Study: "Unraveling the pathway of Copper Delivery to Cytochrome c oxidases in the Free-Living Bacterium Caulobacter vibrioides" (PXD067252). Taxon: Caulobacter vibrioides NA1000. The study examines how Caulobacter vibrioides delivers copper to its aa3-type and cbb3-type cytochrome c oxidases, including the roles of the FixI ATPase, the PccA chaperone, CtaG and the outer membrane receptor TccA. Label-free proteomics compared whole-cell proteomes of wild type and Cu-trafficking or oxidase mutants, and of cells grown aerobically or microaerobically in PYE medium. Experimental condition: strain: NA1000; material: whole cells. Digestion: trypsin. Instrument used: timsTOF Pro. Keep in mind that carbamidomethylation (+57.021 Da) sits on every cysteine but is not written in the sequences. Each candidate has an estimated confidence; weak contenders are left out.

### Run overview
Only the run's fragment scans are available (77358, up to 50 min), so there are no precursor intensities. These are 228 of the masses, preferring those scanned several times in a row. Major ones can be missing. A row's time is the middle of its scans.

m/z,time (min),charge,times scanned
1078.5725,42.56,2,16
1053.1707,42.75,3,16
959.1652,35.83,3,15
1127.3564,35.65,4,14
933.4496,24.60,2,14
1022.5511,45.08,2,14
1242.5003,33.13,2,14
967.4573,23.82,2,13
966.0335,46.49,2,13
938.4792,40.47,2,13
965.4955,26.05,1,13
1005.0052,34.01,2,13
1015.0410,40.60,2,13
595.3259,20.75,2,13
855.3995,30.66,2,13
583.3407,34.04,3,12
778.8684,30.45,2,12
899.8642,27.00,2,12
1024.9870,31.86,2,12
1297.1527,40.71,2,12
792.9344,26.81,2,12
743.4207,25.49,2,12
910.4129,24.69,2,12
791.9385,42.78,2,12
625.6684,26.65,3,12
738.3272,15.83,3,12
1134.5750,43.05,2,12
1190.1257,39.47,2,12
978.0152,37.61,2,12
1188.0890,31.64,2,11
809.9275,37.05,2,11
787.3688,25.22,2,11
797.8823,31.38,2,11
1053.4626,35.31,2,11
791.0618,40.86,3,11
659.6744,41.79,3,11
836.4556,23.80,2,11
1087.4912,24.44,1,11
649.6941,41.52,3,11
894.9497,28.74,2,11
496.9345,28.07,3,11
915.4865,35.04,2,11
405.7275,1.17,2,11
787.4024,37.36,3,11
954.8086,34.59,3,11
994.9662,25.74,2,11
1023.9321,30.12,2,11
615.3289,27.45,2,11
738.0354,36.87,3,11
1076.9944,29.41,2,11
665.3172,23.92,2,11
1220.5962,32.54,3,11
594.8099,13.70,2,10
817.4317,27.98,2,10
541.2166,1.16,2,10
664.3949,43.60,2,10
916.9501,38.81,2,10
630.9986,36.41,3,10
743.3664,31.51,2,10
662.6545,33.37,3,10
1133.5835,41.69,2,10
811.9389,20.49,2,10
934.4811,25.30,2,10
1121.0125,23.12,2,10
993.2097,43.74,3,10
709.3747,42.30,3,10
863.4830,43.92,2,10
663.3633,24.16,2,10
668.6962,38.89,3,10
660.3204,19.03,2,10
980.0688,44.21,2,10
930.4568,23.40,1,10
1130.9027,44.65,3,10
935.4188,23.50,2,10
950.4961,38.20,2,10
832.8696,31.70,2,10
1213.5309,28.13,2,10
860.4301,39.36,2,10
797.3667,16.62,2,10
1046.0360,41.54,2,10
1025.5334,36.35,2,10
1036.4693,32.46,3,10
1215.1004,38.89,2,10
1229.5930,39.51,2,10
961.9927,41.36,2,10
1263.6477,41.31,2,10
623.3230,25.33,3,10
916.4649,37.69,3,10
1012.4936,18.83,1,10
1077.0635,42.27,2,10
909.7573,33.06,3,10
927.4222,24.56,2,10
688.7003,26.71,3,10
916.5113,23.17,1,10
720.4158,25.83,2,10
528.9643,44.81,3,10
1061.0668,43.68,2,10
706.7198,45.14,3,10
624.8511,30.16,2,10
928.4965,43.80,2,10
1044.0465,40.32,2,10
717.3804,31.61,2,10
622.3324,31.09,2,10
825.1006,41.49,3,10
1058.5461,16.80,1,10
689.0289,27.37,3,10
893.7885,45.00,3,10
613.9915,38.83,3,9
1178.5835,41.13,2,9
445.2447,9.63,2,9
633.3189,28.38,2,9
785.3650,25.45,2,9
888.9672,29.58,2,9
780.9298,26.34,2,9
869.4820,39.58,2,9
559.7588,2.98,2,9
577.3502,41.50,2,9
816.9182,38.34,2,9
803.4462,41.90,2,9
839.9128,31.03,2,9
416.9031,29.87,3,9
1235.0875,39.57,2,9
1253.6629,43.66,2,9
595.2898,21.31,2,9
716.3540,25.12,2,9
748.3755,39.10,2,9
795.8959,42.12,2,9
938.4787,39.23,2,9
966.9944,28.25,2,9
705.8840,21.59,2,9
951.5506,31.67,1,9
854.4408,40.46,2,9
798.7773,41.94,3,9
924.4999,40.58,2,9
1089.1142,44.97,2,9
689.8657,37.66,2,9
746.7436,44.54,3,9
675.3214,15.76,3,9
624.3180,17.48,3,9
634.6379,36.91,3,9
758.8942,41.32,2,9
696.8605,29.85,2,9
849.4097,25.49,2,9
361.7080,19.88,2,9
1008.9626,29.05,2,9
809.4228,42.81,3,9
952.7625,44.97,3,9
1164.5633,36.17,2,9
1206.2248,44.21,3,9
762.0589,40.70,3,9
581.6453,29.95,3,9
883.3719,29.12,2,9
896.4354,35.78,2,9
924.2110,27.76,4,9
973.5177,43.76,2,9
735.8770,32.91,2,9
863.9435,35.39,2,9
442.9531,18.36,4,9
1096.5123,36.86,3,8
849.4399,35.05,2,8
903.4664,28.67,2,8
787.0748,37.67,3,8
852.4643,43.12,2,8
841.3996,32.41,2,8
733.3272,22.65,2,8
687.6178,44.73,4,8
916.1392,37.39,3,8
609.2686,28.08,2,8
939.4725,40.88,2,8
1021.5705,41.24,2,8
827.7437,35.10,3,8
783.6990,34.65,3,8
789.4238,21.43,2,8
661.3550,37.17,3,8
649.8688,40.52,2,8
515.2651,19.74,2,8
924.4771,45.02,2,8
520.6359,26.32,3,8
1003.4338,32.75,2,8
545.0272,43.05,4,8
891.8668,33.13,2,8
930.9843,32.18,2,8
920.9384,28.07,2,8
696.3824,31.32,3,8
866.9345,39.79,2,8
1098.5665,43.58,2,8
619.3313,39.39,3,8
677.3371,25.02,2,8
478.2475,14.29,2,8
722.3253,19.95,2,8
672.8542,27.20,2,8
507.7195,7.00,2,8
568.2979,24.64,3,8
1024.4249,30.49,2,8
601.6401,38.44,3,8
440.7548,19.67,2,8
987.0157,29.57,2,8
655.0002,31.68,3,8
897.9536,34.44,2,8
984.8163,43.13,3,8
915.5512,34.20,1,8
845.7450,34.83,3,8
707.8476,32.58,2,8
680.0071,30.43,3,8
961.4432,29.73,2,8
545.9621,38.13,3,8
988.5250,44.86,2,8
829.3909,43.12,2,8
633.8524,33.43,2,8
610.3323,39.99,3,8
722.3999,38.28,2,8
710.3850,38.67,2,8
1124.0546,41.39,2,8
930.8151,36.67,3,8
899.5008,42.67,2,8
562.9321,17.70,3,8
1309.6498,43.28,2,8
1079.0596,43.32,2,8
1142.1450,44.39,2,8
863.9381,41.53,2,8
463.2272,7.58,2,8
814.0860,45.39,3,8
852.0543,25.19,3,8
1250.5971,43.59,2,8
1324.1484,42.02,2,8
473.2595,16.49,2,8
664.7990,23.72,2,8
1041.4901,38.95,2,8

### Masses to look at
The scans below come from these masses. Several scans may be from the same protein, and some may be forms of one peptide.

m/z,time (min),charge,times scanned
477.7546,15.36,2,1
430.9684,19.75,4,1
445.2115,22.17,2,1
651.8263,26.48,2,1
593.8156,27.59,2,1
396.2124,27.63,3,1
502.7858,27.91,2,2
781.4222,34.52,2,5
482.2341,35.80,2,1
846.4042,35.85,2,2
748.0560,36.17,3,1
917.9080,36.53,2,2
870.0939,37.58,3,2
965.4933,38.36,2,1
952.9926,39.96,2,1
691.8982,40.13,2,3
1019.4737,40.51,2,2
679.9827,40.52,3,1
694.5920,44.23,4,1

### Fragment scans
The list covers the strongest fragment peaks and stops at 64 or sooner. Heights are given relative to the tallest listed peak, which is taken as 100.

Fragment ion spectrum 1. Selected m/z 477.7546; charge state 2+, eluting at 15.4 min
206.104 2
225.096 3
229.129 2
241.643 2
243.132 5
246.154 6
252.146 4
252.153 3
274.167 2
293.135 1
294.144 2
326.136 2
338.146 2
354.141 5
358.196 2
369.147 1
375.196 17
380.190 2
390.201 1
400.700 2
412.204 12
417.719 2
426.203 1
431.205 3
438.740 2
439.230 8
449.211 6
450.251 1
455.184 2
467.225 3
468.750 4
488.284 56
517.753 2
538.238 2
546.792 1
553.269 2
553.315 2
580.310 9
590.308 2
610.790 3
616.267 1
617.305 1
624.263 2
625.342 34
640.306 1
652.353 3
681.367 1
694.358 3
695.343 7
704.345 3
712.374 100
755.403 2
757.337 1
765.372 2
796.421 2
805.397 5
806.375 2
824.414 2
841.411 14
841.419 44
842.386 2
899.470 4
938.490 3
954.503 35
What each peak is: internal-SH 225.096; y2-NH3 229.129; b2 243.132; y2 246.154; internal-ESH 354.141; y3 375.196; internal-HLE 380.190; y7-H2O^2 412.204; a4 439.230; b4-H2O 449.211; b4 467.225; parent-H2O^2 468.750; y4 488.284; b5 580.310; y5 625.342; y6-H2O 694.358; y6-NH3 695.343; y6 712.374; y7 841.419; parent 954.503
Possible sequences:
- LESHLEAR | near certain, 99%
Protein: Malate synthase (CCNA_01843, A0A0H3C7J5)

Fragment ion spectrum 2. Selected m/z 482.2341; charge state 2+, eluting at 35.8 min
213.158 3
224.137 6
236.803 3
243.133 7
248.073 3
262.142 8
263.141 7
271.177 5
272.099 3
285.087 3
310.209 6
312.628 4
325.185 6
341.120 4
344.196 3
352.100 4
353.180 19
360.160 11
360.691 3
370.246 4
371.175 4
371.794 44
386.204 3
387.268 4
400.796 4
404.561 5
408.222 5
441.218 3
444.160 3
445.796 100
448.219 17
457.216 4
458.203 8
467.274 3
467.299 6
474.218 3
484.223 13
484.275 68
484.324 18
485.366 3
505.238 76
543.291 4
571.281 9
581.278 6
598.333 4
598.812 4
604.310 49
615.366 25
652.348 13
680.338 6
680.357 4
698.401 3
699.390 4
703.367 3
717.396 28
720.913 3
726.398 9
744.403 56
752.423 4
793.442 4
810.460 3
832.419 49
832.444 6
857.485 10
What each peak is: y2 262.142; b3 360.160; b4-H2O 441.218; y3 448.219; internal-VGWD 458.203; y4 505.238; y5 604.310; y6-H2O 699.390; y6 717.396; y7 832.419
Possible sequences:
- MDLVGWDK | near certain, 99%
Protein: Multifunctional fusion protein (cysC, A0A0H3C9Q7)

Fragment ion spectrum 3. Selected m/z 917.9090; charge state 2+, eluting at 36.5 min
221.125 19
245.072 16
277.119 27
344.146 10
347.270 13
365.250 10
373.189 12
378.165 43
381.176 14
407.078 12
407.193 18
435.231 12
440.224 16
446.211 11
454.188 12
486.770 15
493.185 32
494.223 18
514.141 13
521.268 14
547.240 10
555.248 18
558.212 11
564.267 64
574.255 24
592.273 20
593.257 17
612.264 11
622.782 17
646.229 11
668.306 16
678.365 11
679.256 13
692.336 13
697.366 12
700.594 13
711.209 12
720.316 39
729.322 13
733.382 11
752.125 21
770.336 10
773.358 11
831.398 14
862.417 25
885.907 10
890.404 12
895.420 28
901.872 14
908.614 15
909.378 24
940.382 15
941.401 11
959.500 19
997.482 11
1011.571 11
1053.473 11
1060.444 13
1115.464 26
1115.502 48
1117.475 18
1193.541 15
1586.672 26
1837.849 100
What each peak is: a2 221.125; internal-EDV 344.146; b3 378.165; y3 435.231; b4 493.185; a5 564.267; b5-H2O 574.255; b5 592.273; b6 720.316; y12^2 729.322; y7-CH4SO 831.398; parent-CH4SO^2 885.907; parent-NH3^2 909.378; y9 1115.502; y13 1586.672
Possible sequences:
- TFEDVQGYDDMVM(ox)LR | likely, 70%
- TFEDVQGYDDM(ox)VMLR | long shot, 20%
Localization is not certain.
Protein: GTP cyclohydrolase 1 (folE, Q9AAY3)

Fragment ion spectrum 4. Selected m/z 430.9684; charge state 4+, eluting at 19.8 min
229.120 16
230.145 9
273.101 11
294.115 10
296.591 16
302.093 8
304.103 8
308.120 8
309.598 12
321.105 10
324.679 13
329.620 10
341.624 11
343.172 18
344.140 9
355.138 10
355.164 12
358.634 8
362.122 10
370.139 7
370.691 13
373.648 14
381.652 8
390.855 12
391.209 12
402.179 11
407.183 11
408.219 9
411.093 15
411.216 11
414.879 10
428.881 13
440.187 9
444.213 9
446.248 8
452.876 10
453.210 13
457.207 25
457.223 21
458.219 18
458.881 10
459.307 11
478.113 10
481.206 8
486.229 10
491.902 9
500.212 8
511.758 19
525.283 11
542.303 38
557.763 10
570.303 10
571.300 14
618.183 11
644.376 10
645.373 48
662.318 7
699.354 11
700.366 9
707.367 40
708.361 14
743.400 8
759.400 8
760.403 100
What each peak is: b3 343.172; b4-NH3 440.187; b4 457.223; b11^3 458.881; b12^3 491.902; b5 570.303; y6 700.366; b6 707.367
Possible sequences:
- RADNIHWQHTDVTK | very likely, 90%
Protein: Multifunctional fusion protein (cysC, A0A0H3C9Q7)

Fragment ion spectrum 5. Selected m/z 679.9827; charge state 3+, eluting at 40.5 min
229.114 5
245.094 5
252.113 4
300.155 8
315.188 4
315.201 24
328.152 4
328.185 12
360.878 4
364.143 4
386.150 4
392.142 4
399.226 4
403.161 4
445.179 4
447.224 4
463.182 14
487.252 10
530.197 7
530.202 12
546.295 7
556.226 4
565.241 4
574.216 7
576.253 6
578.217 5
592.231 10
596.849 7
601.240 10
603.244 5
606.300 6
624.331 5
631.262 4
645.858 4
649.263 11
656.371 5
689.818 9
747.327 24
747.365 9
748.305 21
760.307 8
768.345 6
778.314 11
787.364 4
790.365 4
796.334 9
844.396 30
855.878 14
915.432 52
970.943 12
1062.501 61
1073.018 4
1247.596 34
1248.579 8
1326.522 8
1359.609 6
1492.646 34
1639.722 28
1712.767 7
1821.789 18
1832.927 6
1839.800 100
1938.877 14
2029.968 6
What each peak is: internal-VEA 300.155; y3 315.201; b3 328.185; b4 399.226; internal-VEAF 447.224; internal-EAFD 463.182; y5 487.252; b5 546.295; y6-H2O 606.300; y7 787.364; b7 790.365; y8 844.396; y15^2 855.878; y9 915.432; y10 1062.501; y11 1248.579; y12-H2O 1359.609; y13 1492.646; y14 1639.722; y16-H2O 1821.789; y16 1839.800; y17 1938.877
Possible sequences:
- VVEAFDEWFAGYHGDPAK | near certain, 99%
Protein: GTP cyclohydrolase 1 (folE, Q9AAY3)

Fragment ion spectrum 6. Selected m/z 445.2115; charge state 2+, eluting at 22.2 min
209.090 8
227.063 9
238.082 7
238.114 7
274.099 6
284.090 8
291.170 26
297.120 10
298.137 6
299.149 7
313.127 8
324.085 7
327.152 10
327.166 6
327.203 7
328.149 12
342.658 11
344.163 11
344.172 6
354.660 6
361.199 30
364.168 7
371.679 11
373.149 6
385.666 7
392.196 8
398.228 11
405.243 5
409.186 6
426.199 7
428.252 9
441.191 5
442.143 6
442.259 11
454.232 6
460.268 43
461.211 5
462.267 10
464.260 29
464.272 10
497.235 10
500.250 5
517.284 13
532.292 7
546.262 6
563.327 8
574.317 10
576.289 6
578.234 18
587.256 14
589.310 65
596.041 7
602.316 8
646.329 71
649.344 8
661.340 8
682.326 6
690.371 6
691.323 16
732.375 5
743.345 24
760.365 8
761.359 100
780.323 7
What each peak is: y2-NH3 344.172; y2 361.199; y3-H2O 442.259; y3 460.268; y4 589.310; y5 646.329; y6-H2O 743.345; y6 761.359
Possible sequences:
- GADGEVWR | near certain, 99%
Protein: Methyltransferase (CCNA_01246, A0A0H3C7H4)

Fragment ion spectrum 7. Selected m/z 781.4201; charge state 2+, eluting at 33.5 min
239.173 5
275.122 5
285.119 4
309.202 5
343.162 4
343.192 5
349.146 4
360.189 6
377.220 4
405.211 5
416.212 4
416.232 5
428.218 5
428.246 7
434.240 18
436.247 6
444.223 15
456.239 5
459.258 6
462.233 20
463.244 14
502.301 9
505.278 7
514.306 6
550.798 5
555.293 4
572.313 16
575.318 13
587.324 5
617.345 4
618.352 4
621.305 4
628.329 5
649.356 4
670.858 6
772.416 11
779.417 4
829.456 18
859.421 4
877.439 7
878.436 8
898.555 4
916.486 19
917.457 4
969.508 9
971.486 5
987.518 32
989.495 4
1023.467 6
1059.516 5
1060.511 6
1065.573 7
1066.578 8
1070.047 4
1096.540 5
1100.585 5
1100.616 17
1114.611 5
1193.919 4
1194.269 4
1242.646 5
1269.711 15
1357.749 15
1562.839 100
What each peak is: b4 349.146; internal-FSGL 405.211; a5 434.240; y4 444.223; b5 462.233; y11^2 550.798; y5-NH3 555.293; y5 572.313; b6 575.318; b14-NH3^2 628.329; y14-NH3^2 670.858; y7 772.416; y8 829.456; b10-H2O 859.421; b10 877.439; b10+i 878.436; y9 916.486; y10-H2O 969.508; y10 987.518; y11 1100.616; y14 1357.749
Possible sequences:
- GFSGLIASGSIKPGDR | near certain, 99%
Protein: Multifunctional fusion protein (cysC, A0A0H3C9Q7)

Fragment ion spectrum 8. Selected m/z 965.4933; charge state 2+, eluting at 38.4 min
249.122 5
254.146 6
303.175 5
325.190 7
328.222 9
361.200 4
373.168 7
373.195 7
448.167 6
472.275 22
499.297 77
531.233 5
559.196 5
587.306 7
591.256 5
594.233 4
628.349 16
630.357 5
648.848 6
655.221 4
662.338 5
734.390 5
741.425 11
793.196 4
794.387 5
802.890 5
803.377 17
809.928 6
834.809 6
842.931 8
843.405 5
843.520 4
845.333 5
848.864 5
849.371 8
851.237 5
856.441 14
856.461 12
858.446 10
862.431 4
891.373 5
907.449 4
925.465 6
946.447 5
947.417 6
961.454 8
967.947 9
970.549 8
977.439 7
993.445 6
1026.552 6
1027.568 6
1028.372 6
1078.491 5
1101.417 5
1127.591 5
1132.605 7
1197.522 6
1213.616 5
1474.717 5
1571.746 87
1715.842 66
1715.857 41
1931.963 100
What each peak is: y2 303.175; b3 328.222; b5 472.275; y4 499.297; b6 587.306; y5 628.349; y6 741.425; b8 803.377; y7 856.461; b10 961.454; y9 1026.552; y10 1127.591; y16 1715.842
Possible sequences:
- TLIGSDDTTGLDLEPVQR | near certain, 99%
Protein: GTP cyclohydrolase 1 (folE, Q9AAY3)

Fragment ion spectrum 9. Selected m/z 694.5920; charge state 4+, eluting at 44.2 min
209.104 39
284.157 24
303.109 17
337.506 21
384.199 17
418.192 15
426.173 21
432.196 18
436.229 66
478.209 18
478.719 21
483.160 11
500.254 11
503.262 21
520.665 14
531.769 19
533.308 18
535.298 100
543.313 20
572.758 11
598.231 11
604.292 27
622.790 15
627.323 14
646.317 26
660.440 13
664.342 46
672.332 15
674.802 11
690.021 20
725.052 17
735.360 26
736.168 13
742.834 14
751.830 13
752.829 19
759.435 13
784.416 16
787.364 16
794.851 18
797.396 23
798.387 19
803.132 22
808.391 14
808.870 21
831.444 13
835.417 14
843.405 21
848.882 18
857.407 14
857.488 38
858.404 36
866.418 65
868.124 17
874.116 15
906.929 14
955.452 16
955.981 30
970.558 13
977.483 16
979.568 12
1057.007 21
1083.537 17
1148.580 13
What each peak is: y3 436.229; y9^2 531.769; y4 535.298; b18^3 604.292; y5 664.342; y21^3 797.396; b17^2 857.407; y7 866.418; b19^2 955.452
Possible sequences:
- EAGAGHDGTWVAHPDLVPVAMEVFNR | very likely, 90%
Protein: Malate synthase (CCNA_01843, A0A0H3C7J5)

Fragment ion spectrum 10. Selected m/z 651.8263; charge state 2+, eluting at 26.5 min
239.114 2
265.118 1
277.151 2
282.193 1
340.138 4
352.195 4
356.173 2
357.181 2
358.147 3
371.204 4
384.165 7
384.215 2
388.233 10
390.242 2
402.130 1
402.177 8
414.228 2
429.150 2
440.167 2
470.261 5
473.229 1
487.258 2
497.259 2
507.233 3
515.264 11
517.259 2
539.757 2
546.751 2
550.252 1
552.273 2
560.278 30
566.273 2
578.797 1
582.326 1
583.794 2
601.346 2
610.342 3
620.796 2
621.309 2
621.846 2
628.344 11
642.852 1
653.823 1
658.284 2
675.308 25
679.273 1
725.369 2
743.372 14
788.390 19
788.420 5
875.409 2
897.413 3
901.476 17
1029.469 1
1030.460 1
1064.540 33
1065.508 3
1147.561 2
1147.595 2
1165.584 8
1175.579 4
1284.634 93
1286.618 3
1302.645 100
What each peak is: b2 239.114; internal-TY 265.118; y3-NH3 371.204; b3-H2O 384.165; y3 388.233; internal-YLL 390.242; b3 402.177; b4-H2O 497.259; b4 515.264; y5 560.278; b5-H2O 610.342; b5 628.344; y6-NH3 658.284; y6 675.308; b6-H2O 725.369; b6 743.372; y7 788.390; b8-H2O 897.413; y8 901.476; b9 1029.469; y9 1064.540; y10-H2O 1147.561; y10 1165.584; parent 1302.645
Possible sequences:
- HTYLLDGDNVR | near certain, 99%
Protein: Multifunctional fusion protein (cysC, A0A0H3C9Q7)

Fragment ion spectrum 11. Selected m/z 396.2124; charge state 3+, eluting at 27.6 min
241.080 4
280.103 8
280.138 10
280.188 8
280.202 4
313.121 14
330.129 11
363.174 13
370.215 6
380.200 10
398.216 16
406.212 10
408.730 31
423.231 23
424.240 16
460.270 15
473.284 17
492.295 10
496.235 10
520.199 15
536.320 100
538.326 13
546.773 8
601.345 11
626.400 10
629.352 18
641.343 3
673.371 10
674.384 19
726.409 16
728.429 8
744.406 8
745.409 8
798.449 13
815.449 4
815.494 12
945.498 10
What each peak is: internal-AAH 280.138; internal-EEA 330.129; internal-HIF 398.216; y3-NH3 406.212; y3 423.231; b5-H2O 496.235; y4 536.320; y5 673.371; y6-H2O 726.409; y6 744.406; y7 815.449
Possible sequences:
- LEEAAHIFTR | near certain, 99%
Protein: Malate synthase (CCNA_01843, A0A0H3C7J5)

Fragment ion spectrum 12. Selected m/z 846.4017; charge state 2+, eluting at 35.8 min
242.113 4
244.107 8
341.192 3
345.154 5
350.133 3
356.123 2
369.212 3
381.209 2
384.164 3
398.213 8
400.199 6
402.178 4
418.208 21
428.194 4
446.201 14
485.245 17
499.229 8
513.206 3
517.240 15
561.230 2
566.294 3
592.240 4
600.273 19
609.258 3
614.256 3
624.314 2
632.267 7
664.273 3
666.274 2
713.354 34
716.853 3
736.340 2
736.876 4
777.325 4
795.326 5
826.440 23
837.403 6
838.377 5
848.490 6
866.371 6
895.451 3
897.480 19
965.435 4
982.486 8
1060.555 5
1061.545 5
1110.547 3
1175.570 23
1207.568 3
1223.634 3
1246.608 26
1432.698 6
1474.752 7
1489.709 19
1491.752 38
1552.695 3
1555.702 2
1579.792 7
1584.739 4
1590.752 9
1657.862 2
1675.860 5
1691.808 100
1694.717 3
What each peak is: b3-H2O 242.113; internal-GW 244.107; y3 341.192; internal-TGW 345.154; internal-ADY 350.133; y4 398.213; a4 418.208; b4-H2O 428.194; b4 446.201; y5 485.245; b5-H2O 499.229; b5 517.240; y6 600.273; b6-H2O 614.256; b6 632.267; y7 713.354; y13^2 716.853; y14-H2O^2 736.340; b7-H2O 777.325; b7 795.326; y8 826.440; parent-H2O^2 837.403; a8 838.377; b8 866.371; y9 897.480; y10 1060.555; y11 1175.570; b11 1207.568; y12 1246.608; y13 1432.698; y14 1489.709; y15 1590.752; parent 1691.808
Possible sequences:
- TTGWADYALLDSGHGK | near certain, 99%
Protein: Methyltransferase (CCNA_01246, A0A0H3C7H4)

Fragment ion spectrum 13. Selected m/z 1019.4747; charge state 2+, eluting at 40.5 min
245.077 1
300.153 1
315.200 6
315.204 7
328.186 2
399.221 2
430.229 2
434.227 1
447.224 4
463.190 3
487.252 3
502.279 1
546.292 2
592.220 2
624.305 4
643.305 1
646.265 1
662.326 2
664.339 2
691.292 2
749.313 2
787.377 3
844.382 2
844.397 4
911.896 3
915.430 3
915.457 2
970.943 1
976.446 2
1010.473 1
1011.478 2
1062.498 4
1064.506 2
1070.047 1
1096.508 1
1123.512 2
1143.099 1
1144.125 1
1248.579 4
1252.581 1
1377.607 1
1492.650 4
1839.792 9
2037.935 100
The same neutral mass as scan 5, in a different charge state and at about the same time. The peaks in common include scan 5's y5, y7, y8, y9, y10, y11, y13 and y16.
What each peak is: internal-VEA 300.153; y3 315.204; b3 328.186; b4 399.221; y4 430.229; internal-VEAF 447.224; y5 487.252; b5 546.292; y6 624.305; b6-H2O 643.305; y7 787.377; y8 844.397; y16-NH3^2 911.896; y9 915.430; b8 976.446; parent-H2O^2 1010.473; y10 1062.498; b9 1123.512; y11 1248.579; y12 1377.607; y13 1492.650; y16 1839.792; parent 2037.935
Possible sequences:
- VVEAFDEWFAGYHGDPAK | near certain, 99%
Protein: GTP cyclohydrolase 1 (folE, Q9AAY3)

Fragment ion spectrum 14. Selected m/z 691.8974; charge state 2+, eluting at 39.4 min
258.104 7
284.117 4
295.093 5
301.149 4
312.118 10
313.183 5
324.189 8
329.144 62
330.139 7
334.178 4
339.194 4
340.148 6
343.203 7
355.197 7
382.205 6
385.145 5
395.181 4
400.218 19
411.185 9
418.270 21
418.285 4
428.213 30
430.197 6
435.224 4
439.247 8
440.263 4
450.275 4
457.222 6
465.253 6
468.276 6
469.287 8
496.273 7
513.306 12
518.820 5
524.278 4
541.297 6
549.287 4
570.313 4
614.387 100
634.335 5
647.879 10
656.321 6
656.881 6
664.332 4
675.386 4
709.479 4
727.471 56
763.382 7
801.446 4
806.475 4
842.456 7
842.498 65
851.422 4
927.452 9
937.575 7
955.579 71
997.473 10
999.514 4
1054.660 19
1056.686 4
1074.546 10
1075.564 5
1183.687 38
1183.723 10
What each peak is: a3 301.149; b3-NH3 312.118; b3 329.144; internal-PVGT 355.197; a4 400.218; b4-NH3 411.185; y4 418.270; b4 428.213; y9-H2O^2 469.287; a5 513.306; y10-H2O^2 518.820; b5-NH3 524.278; b5 541.297; y6 614.387; b6 656.321; y7 727.471; y8 842.498; y9-H2O 937.575; y9 955.579; y10 1054.660; y11 1183.687
Possible sequences:
- AQEVLDLPVGTIK | near certain, 99%
Protein: Malate synthase (CCNA_01843, A0A0H3C7J5)

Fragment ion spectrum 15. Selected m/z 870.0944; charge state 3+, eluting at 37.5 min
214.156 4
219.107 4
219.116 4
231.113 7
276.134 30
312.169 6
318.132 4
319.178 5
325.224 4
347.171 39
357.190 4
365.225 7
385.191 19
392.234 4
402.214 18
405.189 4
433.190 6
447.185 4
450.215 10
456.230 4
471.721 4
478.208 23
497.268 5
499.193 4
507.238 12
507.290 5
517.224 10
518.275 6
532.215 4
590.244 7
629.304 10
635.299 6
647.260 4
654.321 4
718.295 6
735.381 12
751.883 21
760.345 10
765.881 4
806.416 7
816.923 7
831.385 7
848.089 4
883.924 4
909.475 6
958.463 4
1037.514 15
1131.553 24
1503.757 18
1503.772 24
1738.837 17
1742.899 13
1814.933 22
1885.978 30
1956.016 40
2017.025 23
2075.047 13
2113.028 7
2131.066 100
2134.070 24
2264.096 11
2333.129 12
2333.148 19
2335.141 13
What each peak is: b3 276.134; a4 319.178; internal-PVK 325.224; b4 347.171; y3 365.225; a5 450.215; b5 478.208; internal-PVKGD 497.268; y5 507.290; b6-H2O 517.224; y7 735.381; y15^2 751.883; y8 806.416; y21^2 1037.514; y23^2 1131.553; y18 1814.933; y19 1885.978; y20 2017.025; y22-H2O 2113.028; y22 2131.066; y24 2333.129
Possible sequences:
- GAFAMGGMAAQIPVKGDEAANNAAFAK | very likely, 90%
Protein: Malate synthase (CCNA_01843, A0A0H3C7J5)

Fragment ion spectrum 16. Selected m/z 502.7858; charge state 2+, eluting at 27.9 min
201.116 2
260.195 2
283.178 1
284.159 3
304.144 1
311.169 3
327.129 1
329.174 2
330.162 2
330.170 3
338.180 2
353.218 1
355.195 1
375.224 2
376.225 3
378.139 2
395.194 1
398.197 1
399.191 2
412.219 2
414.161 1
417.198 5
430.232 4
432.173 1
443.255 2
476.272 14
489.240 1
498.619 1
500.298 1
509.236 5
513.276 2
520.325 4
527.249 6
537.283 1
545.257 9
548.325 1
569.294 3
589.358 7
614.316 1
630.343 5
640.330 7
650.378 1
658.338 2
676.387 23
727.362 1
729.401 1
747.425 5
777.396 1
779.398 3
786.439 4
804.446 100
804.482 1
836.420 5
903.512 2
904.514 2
What each peak is: y2 260.195; b4-H2O 311.169; y3 375.224; internal-SITD 417.198; y9-H2O^2 443.255; y4 476.272; y5 589.358; b7 630.343; y6 676.387; b8-H2O 727.362; y7 747.425; y8-H2O 786.439; y8 804.446; y9 903.512; y9+i 904.514
Possible sequences:
- TVGASITDIK | near certain, 99%
Protein: Multifunctional fusion protein (cysC, A0A0H3C9Q7)

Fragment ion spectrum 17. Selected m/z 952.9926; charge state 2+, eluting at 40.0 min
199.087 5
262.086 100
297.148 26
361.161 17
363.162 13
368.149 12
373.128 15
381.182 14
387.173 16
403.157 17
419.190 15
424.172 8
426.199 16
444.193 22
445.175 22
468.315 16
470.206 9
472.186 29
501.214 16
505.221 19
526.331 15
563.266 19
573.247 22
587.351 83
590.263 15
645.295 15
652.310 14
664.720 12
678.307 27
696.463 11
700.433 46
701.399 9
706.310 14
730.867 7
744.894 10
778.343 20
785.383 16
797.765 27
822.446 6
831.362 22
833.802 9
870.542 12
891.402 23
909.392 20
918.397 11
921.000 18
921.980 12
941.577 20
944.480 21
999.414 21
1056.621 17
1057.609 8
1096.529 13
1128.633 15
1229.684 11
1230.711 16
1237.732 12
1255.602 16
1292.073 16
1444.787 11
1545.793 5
What each peak is: b2 262.086; b3 361.161; b4-H2O 444.193; b4-NH3 445.175; b5-H2O 501.214; y5 587.351; b6 590.263; y6 700.433; b8 778.343; b9-CH4SO 785.383; y17^2 822.446; b9-H2O 831.362; y8 870.542; parent-CH4SO^2 921.000; y9 941.577; parent-NH3^2 944.480; y10 1056.621
Possible sequences:
- NM(ox)VTGASTADAAVILIDAR | near certain, 99%
Protein: Multifunctional fusion protein (cysC, A0A0H3C9Q7)

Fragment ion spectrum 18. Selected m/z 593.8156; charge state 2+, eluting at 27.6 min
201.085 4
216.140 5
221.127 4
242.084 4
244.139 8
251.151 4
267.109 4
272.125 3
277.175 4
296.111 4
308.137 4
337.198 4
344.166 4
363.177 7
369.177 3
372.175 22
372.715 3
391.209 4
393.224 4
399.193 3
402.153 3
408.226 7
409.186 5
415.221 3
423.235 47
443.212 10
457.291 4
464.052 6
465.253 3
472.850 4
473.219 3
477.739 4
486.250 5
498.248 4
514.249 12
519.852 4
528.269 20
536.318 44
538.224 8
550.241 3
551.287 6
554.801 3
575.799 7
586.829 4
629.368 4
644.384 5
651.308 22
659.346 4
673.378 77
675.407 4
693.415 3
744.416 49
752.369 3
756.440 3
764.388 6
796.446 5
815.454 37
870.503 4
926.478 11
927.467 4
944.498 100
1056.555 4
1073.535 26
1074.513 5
Same neutral mass as scan 11, at another charge and at about the same time. The peaks in common include that scan's y3, y4, y5, y6 and y7.
What each peak is: internal-EA 201.085; internal-HI 251.151; internal-EAA 272.125; y5^2 337.198; b3 372.175; y6^2 372.715; internal-AAHI 393.224; y7^2 408.226; a4 415.221; y3 423.235; b4 443.212; b5 514.249; y9-H2O^2 528.269; y4 536.318; b6 651.308; y5 673.378; y6 744.416; b7 764.388; y7 815.454; y8-H2O 926.478; y8-NH3 927.467; y8 944.498; y9 1073.535
Possible sequences:
- LEEAAHIFTR | near certain, 99%
Protein: Malate synthase (CCNA_01843, A0A0H3C7J5)

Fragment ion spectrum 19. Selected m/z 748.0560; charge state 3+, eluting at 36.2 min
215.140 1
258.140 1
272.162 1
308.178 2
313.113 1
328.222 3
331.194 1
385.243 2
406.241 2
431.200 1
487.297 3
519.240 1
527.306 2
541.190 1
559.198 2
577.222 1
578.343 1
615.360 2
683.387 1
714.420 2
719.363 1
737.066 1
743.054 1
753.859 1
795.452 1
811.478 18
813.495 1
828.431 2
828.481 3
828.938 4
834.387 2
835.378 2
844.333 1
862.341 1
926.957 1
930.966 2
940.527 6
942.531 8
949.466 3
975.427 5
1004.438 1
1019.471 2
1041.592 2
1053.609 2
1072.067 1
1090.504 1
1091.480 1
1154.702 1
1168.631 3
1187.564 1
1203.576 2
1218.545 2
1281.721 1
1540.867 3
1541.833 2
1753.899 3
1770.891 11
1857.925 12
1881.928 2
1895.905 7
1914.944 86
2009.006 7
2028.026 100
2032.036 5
Against scan 8, the neutral mass is about 312.17 Da heavier. The peaks in common include scan 8's b3. Shifted by that mass: that scan's y2 to 615.360 (y5 here), y4 to 811.478 (y7 here), y5 to 940.527 (y8 here), y6 to 1053.609 (y9 here), y7 to 1168.631 (y10 here).
What each peak is: b2 215.140; internal-TGL 272.162; y5^2 308.178; b3 328.222; y3 331.194; b4 385.243; y7^2 406.241; y4 487.297; y9^2 527.306; internal-PVQRP 578.343; y5 615.360; y6 714.420; y7 811.478; y15^2 828.431; y8 940.527; y18-NH3^2 949.466; y9 1053.609; y10 1168.631; y11 1281.721; y16 1770.891; y17 1857.925; y18 1914.944; b19 2009.006; y19 2028.026
Possible sequences:
- TLIGSDDTTGLDLEPVQRPSK | near certain, 99%
Protein: GTP cyclohydrolase 1 (folE, Q9AAY3)
Another precursor seems to contribute: KIISESGLNVIAANDLSDGAEK/3 at m/z 748.73, with y5 519.240; b8 828.481; y8 834.387; b10 1041.592; y11 1090.504; y12 1203.576

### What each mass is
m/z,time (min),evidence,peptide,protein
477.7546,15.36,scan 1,LESHLEAR,Malate synthase (A0A0H3C7J5)
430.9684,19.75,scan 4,RADNIHWQHTDVTK,cysC
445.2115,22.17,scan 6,GADGEVWR,Methyltransferase (A0A0H3C7H4)
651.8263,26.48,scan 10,HTYLLDGDNVR,cysC
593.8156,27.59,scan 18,LEEAAHIFTR,Malate synthase (A0A0H3C7J5)
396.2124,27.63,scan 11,LEEAAHIFTR,Malate synthase (A0A0H3C7J5)
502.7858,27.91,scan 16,TVGASITDIK,cysC
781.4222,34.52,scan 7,GFSGLIASGSIKPGDR,cysC
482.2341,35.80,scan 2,MDLVGWDK,cysC
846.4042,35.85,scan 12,TTGWADYALLDSGHGK,Methyltransferase (A0A0H3C7H4)
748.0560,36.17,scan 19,TLIGSDDTTGLDLEPVQRPSK,folE
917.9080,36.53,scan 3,TFEDVQGYDDMVM(ox)LR (site uncertain),folE
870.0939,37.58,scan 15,GAFAMGGMAAQIPVKGDEAANNAAFAK,Malate synthase (A0A0H3C7J5)
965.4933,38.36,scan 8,TLIGSDDTTGLDLEPVQR,folE
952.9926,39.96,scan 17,NM(ox)VTGASTADAAVILIDAR,cysC
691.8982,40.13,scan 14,AQEVLDLPVGTIK,Malate synthase (A0A0H3C7J5)
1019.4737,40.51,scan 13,VVEAFDEWFAGYHGDPAK,folE
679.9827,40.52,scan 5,VVEAFDEWFAGYHGDPAK,folE
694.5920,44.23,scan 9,EAGAGHDGTWVAHPDLVPVAMEVFNR,Malate synthase (A0A0H3C7J5)

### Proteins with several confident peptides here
- Scans 1, 9, 11, 14, 15 and 18: 5 peptides of Malate synthase (CCNA_01843, A0A0H3C7J5). These scans cover residues 215-222, 231-243, 322-348, 356-381 and 497-506 of its 525 residues.
- Scans 2, 4, 7, 10, 16 and 17: 6 peptides of Multifunctional fusion protein (cysC, A0A0H3C9Q7). These scans cover residues 120-138, 167-174, 258-273, 359-368, 436-449 and 490-500 of its 635 residues.
- Scans 3, 5, 8, 13 and 19: 4 peptides of GTP cyclohydrolase 1 (folE, Q9AAY3). These scans cover residues 9-29, 59-76 and 81-95 of its 212 residues.
- Scans 6 and 12: 2 peptides of Methyltransferase (CCNA_01246, A0A0H3C7H4). These scans cover residues 14-29 and 216-223 of its 303 residues.